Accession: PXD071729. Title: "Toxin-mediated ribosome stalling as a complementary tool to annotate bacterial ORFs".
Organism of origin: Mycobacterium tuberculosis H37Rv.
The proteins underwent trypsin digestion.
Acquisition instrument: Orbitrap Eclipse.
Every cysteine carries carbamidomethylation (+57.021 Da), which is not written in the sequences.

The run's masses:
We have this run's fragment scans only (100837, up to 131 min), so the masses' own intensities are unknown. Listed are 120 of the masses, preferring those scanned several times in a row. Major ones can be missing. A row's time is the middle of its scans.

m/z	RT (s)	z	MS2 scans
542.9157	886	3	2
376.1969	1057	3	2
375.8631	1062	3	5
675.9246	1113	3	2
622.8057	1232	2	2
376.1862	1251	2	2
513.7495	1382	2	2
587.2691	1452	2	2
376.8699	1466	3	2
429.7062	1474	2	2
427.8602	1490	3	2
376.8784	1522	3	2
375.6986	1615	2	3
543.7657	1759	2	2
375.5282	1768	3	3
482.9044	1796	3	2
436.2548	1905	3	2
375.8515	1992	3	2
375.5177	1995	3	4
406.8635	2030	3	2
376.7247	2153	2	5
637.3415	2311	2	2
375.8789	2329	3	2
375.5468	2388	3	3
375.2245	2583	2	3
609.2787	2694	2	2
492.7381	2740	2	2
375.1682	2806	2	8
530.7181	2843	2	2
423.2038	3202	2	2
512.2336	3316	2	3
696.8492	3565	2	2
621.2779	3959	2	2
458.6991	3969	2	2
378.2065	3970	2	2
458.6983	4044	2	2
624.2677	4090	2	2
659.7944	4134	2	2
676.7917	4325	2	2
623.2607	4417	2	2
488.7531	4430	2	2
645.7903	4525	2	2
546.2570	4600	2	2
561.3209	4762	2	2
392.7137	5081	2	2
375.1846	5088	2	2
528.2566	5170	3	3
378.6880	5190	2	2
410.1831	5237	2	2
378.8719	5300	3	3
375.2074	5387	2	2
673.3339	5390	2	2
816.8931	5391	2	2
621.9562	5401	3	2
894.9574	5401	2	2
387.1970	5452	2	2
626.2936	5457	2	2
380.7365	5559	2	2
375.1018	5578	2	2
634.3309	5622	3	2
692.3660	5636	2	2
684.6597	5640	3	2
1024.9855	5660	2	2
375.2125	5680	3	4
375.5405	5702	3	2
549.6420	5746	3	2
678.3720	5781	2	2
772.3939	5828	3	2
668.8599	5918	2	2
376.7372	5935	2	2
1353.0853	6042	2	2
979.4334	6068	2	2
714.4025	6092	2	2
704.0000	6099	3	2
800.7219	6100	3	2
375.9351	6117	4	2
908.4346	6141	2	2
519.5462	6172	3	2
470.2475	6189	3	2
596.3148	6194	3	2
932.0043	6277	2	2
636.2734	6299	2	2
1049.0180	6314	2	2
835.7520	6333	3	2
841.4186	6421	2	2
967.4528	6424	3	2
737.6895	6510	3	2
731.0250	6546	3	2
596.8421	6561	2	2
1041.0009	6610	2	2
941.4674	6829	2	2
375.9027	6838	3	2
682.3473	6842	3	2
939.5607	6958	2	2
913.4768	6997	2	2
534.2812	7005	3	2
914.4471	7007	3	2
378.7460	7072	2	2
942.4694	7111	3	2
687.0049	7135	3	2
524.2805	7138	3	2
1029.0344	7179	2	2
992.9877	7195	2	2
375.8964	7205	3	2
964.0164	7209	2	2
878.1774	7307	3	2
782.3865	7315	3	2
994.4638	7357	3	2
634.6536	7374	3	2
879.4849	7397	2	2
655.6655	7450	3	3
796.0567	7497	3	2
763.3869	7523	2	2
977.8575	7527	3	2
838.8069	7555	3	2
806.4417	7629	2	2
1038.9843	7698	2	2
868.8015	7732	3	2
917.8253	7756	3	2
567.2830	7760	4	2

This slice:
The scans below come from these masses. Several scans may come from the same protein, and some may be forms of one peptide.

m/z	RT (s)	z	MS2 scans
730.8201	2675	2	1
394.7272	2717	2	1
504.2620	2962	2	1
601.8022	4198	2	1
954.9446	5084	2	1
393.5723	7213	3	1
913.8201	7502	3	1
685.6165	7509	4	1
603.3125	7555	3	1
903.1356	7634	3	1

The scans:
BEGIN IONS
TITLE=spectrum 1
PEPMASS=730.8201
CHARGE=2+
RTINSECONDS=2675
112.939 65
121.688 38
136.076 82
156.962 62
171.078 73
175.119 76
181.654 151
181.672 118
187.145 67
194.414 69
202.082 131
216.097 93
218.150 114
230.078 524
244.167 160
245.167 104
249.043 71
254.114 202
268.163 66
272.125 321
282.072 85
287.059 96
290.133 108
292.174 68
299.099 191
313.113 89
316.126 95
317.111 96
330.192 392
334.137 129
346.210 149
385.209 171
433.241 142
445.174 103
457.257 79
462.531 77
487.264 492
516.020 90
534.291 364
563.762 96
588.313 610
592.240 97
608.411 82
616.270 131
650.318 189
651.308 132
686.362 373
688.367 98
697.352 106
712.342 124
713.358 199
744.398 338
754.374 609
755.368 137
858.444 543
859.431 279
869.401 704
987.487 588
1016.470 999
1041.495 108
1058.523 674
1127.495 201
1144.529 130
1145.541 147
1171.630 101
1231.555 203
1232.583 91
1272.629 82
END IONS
Identified fragments:
* 218.150 = y(2)
* 346.210 = y(4)
* 433.241 = y(5)
* 534.291 = y(6)
* 697.352 = y(7)
* 754.374 = y(8)
* 869.401 = y(9)
* 1016.470 = y(10)
* 1144.529 = y(11)
* 1231.555 = y(12)
* 230.078 = b(2)
* 317.111 = b(3)
* 592.240 = b(5)
* 1127.495 = y(11)-NH3
* 563.762 = y(11)-H2O++
* 299.099 = b(3)-H2O
* 202.082 = a(2)
* 216.097 = internal SGA
* 136.076 = imm. Y
* 1145.541 = y(11) iso1
Possible identities:
1. NDSQFDGYTSGAAK [confident]
Probably mixed in: STTLAENGVTPSAGR, charge 2, m/z 730.87; its peaks: y(1) 175.119, b(3) 290.133, y(5) 487.264, y(6) 588.313, y(8) 744.398, y(9) 858.444, y(10) 987.487, y(11) 1058.523

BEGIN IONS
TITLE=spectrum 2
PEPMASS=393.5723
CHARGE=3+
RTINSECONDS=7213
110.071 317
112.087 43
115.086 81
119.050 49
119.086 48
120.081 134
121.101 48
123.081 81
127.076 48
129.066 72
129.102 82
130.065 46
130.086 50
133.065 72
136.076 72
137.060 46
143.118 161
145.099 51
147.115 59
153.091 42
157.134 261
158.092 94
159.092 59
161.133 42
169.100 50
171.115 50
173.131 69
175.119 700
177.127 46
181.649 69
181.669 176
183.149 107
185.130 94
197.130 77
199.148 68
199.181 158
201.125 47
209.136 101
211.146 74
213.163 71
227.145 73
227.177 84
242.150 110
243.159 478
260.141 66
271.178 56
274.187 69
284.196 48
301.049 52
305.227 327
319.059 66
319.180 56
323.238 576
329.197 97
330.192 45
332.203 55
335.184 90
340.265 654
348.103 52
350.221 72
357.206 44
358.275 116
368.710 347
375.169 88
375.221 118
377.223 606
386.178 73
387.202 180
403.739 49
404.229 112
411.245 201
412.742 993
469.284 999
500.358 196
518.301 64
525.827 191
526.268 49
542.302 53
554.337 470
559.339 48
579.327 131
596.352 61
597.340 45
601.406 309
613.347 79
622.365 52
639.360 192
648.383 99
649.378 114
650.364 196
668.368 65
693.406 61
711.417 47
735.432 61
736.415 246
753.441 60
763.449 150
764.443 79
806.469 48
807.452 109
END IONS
Identified fragments:
* 175.119 = y(1)
* 387.202 = y(3)
* 753.441 = y(6)
* 377.223 = y(6)++
* 412.742 = y(7)++
* 469.284 = y(8)++
* 525.827 = y(9)++
* 554.337 = y(10)++
* 129.066 = b(2)
* 242.150 = b(3)
* 158.092 = y(1)-NH3
* 639.360 = y(5)-NH3
* 735.432 = y(6)-H2O
* 736.415 = y(6)-NH3
* 368.710 = y(6)-NH3++
* 806.469 = y(7)-H2O
* 807.452 = y(7)-NH3
* 403.739 = y(7)-H2O++
* 404.229 = y(7)-NH3++
* 284.196 = internal GLI
* 579.327 = internal PLRPD
* 112.087 = imm. R-NH3
Possible identities:
1. AGLIAPLRPDR [confident]

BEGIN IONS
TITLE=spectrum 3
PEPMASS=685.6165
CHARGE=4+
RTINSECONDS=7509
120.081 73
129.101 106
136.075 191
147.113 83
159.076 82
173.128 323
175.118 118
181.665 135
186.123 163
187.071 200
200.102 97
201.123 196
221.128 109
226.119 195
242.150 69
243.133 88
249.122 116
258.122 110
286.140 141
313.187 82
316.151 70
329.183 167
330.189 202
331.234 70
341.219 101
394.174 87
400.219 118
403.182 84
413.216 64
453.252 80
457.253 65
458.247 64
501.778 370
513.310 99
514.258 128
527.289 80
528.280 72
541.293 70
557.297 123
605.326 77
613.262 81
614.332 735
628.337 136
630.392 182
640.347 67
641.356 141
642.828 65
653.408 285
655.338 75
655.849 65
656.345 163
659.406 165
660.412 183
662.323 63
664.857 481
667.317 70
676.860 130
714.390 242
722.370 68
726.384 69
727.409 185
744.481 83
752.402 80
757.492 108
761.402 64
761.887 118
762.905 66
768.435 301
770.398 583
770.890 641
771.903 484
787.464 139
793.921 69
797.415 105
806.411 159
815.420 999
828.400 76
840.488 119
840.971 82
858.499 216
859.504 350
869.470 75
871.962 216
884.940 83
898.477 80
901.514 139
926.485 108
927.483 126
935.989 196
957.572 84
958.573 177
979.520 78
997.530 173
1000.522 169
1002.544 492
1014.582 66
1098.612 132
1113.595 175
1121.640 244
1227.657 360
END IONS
Identified fragments:
* 147.113 = y(1)
* 341.219 = y(3)
* 653.408 = y(6)
* 768.435 = y(7)
* 453.252 = y(8)++
* 1002.544 = y(9)
* 501.778 = y(9)++
* 1227.657 = y(11)
* 614.332 = y(11)++
* 664.857 = y(12)++
* 714.390 = y(13)++
* 771.903 = y(14)++
* 815.420 = y(15)++
* 871.962 = y(16)++
* 605.326 = y(17)+++
* 935.989 = y(18)++
* 201.123 = b(2)
* 329.183 = b(3)
* 400.219 = b(4)
* 528.280 = b(6)
* 641.356 = b(7)
* 770.398 = b(8)
* 869.470 = b(9)
* 926.485 = b(10)
* 997.530 = b(11)
* 129.101 = y(1)-H2O
* 557.297 = y(10)-NH3++
* 655.849 = y(12)-H2O++
* 656.345 = y(12)-NH3++
* 762.905 = y(14)-H2O++
* 806.411 = y(15)-H2O++
* 898.477 = y(17)-H2O++
* 927.483 = y(18)-NH3++
* 979.520 = b(11)-H2O
* 173.128 = a(2)
* 200.102 = internal QA
* 226.119 = internal PQ
* 242.150 = internal LQ
* 243.133 = internal LE
* 286.140 = internal EVG
* 313.187 = internal LQA
* 316.151 = internal ISD
* 403.182 = internal SDVT
Possible identities:
1. SLQAAGLEVGAISDVTPQPHN[+0.9840]GVRPPK [confident]

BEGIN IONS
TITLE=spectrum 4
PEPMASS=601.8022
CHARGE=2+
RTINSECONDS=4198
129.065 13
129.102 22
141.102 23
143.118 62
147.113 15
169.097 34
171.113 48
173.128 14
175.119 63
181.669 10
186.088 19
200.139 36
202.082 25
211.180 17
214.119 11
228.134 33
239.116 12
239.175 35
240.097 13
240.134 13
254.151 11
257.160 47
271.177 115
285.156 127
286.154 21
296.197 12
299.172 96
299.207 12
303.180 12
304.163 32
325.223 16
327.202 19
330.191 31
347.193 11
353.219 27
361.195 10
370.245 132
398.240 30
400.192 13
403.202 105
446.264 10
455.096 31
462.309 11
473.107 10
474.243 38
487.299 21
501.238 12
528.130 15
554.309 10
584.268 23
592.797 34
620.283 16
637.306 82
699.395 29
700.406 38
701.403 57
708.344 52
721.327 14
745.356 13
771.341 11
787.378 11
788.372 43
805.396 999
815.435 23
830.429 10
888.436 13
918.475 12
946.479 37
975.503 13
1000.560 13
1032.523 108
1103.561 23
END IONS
Identified fragments:
* 175.119 = y(1)
* 487.299 = y(4)
* 701.403 = y(6)
* 815.435 = y(7)
* 946.479 = y(8)
* 239.116 = b(2)-H2O
* 240.097 = b(2)-NH3
* 592.797 = prec-H2O++
Possible identities:
1. QQMNVDLQAR [fairly confident]
Probably mixed in: VAGGIPAYGNQR, charge 2, m/z 601.82; its peaks: b(2) 171.113, b(3) 228.134, b(4) 285.156, y(2) 303.180, b(5) 398.240, y(4) 474.243, y(5) 637.306, y(6) 708.344, y(7) 805.396, y(8) 918.475, y(9) 975.503, y(10) 1032.523, y(11) 1103.561

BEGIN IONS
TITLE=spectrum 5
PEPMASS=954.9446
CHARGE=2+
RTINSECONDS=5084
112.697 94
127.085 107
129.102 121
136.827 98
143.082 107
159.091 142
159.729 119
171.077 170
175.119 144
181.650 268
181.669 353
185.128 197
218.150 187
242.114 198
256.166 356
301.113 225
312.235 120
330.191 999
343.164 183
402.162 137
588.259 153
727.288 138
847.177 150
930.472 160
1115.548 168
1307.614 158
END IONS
Identified fragments: nothing assigned
Possible identities: unknown

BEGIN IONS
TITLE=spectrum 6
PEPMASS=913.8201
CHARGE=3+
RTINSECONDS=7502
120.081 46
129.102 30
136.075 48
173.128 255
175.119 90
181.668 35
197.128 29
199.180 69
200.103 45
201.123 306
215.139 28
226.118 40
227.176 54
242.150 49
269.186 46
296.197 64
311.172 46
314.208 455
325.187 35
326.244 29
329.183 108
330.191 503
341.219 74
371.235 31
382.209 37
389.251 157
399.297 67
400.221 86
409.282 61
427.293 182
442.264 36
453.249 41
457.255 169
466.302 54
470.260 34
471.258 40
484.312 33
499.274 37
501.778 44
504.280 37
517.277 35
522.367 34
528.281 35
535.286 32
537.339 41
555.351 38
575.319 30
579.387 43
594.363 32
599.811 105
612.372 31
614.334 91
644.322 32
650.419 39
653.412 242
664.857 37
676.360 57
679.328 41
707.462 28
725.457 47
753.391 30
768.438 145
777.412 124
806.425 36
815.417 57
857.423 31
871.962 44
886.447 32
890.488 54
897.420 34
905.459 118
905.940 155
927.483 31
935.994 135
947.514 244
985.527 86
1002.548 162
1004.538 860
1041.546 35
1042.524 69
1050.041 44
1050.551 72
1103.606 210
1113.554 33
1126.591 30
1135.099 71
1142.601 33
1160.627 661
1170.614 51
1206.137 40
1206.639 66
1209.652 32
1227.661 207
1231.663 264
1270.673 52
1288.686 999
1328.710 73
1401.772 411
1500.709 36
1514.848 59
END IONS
The same neutral mass as scan 3, in a different charge state and at about the same time. Shared peaks include that scan's y(9), y(9)++, y(11), y(11)++, y(12)++, y(15)++, y(16)++ and y(18)++.
Identified fragments:
* 341.219 = y(3)
* 653.412 = y(6)
* 768.438 = y(7)
* 453.249 = y(8)++
* 1002.548 = y(9)
* 501.778 = y(9)++
* 1227.661 = y(11)
* 614.334 = y(11)++
* 1328.710 = y(12)
* 664.857 = y(12)++
* 815.417 = y(15)++
* 871.962 = y(16)++
* 935.994 = y(18)++
* 985.527 = y(19)++
* 1050.041 = y(20)++
* 1135.099 = y(22)++
* 1170.614 = y(23)++
* 1206.137 = y(24)++
* 201.123 = b(2)
* 329.183 = b(3)
* 400.221 = b(4)
* 471.258 = b(5)
* 528.281 = b(6)
* 129.102 = y(1)-H2O
* 806.425 = y(15)-H2O++
* 927.483 = y(18)-NH3++
* 1041.546 = y(20)-NH3++
* 1126.591 = y(22)-NH3++
* 311.172 = b(3)-H2O
* 382.209 = b(4)-H2O
* 1113.554 = b(23)-NH3++
* 173.128 = a(2)
* 200.103 = internal AAG
* 242.150 = internal AGL
* 1050.551 = y(20)++ iso1
* 1206.639 = y(24)++ iso1
Possible identities:
1. SLQAAGLEVGAISDVTPQPHN[+0.9840]GVRPPK [confident]

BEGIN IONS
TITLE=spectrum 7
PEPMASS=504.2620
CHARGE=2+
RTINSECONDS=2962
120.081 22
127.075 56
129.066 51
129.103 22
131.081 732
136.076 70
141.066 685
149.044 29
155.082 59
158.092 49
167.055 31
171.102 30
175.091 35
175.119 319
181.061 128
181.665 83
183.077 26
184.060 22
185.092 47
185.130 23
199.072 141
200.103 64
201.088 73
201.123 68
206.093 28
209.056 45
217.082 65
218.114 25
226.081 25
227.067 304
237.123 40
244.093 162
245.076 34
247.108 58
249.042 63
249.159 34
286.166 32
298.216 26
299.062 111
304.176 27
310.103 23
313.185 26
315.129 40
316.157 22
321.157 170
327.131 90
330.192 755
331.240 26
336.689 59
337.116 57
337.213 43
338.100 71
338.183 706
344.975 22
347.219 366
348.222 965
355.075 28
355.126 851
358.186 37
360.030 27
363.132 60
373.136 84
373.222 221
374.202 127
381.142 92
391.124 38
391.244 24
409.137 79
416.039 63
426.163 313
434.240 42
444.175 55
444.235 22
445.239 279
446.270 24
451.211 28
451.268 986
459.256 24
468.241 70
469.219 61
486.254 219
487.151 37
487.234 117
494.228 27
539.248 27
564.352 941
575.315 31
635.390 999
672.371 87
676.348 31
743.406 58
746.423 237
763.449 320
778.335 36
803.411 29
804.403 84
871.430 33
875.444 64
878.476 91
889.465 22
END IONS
Identified fragments:
* 175.119 = y(1)
* 338.183 = y(2)
* 451.268 = y(3)
* 564.352 = y(4)
* 635.390 = y(5)
* 763.449 = y(6)
* 878.476 = y(7)
* 245.076 = b(2)
* 373.136 = b(3)
* 444.175 = b(4)
* 158.092 = y(1)-NH3
* 321.157 = y(2)-NH3
* 434.240 = y(3)-NH3
* 746.423 = y(6)-NH3
* 227.067 = b(2)-H2O
* 355.126 = b(3)-H2O
* 426.163 = b(4)-H2O
* 539.248 = b(5)-H2O
* 217.082 = a(2)
* 185.130 = internal AL
* 200.103 = internal QA
* 244.093 = internal DQ
* 298.216 = internal ALI
* 315.129 = internal DQA
* 136.076 = imm. Y
Possible identities:
1. EDQALIYR [confident]

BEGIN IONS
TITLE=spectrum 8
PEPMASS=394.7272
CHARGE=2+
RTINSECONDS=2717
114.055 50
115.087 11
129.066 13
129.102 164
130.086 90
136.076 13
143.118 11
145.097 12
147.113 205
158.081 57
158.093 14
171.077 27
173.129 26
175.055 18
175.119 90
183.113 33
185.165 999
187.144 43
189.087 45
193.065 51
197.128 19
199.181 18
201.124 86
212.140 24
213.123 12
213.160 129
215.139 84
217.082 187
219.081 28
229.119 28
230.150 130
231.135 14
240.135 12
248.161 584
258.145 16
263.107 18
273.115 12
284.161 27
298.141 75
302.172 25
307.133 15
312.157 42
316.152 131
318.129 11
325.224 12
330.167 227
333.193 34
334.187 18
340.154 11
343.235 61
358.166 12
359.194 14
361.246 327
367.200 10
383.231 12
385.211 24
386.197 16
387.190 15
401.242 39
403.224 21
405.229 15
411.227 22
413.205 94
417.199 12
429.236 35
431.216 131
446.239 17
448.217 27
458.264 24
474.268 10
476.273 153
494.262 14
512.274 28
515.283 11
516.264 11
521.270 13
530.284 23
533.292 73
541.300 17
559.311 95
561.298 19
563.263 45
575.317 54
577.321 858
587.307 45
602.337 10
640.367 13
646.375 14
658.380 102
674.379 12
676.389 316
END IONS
Identified fragments: nothing assigned
Possible identities: unknown

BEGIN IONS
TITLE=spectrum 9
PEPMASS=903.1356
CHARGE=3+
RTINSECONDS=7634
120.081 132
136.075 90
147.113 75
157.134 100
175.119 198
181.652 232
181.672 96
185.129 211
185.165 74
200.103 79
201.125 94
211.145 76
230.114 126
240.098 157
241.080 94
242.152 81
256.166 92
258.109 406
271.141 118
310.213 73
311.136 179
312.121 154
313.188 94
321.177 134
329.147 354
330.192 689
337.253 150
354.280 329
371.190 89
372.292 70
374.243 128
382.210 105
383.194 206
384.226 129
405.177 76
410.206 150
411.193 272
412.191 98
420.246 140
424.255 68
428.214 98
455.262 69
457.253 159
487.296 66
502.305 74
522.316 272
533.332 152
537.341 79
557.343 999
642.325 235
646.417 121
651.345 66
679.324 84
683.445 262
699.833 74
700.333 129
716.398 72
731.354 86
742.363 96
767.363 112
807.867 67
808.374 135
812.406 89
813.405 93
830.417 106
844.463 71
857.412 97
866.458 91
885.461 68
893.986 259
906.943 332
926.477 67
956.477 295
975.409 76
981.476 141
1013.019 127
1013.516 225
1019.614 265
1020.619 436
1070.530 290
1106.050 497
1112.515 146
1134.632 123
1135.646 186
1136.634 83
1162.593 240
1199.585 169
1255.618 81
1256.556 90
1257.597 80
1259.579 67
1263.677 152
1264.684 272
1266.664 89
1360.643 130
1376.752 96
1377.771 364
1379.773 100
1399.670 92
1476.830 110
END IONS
Identified fragments:
* 175.119 = y(1)
* 557.343 = y(5)
* 642.325 = y(11)++
* 699.833 = y(12)++
* 807.867 = y(14)++
* 857.412 = y(15)++
* 906.943 = y(16)++
* 956.477 = y(17)++
* 1013.019 = y(18)++
* 1070.530 = y(19)++
* 1106.050 = y(20)++
* 1162.593 = y(21)++
* 185.129 = b(2)
* 256.166 = b(3)
* 384.226 = b(4)
* 157.134 = a(2)
* 271.141 = internal AAQ
* 313.188 = internal AQL
* 1013.516 = y(18)++ iso1
Possible identities:
1. IAAQLADLVVVTDDNPRDEDPTAIR [confident]
Probably mixed in: QEAVLEDPYILLVSSK, charge 2, m/z 902.49; its peaks: y(1) 147.113, b(2) 258.109, y(3) 321.177, b(3) 329.147, y(4) 420.246, b(4) 428.214, y(5) 533.332, y(6) 646.417, y(9) 1019.614

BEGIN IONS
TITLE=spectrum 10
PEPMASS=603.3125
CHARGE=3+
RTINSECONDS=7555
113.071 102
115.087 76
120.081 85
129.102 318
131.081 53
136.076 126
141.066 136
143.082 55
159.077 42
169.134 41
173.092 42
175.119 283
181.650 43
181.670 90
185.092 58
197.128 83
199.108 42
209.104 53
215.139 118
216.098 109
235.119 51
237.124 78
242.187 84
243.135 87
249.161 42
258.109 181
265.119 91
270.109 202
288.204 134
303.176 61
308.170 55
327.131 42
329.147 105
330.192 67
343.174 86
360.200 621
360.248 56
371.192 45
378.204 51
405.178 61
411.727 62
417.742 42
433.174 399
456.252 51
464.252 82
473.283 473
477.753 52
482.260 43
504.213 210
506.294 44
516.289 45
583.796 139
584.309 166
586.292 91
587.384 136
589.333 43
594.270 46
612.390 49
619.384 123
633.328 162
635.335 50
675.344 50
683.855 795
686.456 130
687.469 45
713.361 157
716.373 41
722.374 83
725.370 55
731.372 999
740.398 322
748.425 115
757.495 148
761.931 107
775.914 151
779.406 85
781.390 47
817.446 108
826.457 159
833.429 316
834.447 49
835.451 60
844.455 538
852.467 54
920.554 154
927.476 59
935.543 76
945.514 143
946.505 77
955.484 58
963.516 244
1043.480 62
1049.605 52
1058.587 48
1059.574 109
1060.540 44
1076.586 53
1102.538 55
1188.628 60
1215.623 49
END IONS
Identified fragments:
* 175.119 = y(1)
* 411.727 = y(6)++
* 583.796 = y(10)++
* 633.328 = y(11)++
* 683.855 = y(12)++
* 740.398 = y(13)++
* 775.914 = y(14)++
* 833.429 = y(15)++
* 143.082 = b(2)
* 258.109 = b(3)
* 329.147 = b(4)
* 675.344 = y(12)-NH3++
* 115.087 = a(2)
* 343.174 = internal ADR
* 371.192 = internal ADAI
Possible identities:
1. AADAITVSAADRPAHWR [confident]
Probably mixed in: LKTYLESQLEELGQR, charge 3, m/z 602.99; its peaks: b(2) 242.187, y(2) 303.176, y(3) 360.200, y(4) 473.283, b(5) 619.384, y(6) 731.372, b(6) 748.425, y(7) 844.455, b(8) 963.516

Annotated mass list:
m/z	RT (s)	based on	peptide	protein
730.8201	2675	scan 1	NDSQFDGYTSGAAK	fadD12
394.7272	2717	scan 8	not assigned	-
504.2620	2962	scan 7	EDQALIYR	htdY
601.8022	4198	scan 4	QQMNVDLQAR	Rv2297
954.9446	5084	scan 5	not assigned	-
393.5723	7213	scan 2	AGLIAPLRPDR	fadD12
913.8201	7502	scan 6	SLQAAGLEVGAISDVTPQPHN[+0.9840]GVRPPK	rpsK
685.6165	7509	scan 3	SLQAAGLEVGAISDVTPQPHN[+0.9840]GVRPPK	rpsK
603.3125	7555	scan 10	AADAITVSAADRPAHWR	murE
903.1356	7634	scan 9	IAAQLADLVVVTDDNPRDEDPTAIR	murE

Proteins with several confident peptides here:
- Scans 1 and 2: 2 peptides of Long-chain-fatty-acid--CoA ligase FadD13 (fadD12, O06831). These scans cover residues 16-26 and 393-406 of its 535 residues.
- Scans 9 and 10: 2 peptides of UDP-N-acetylmuramoyl-L-alanyl-D-glutamate--2,6-diaminopimelate ligase (murE, P9WJL3). These scans cover residues 293-309 and 435-459 of its 535 residues.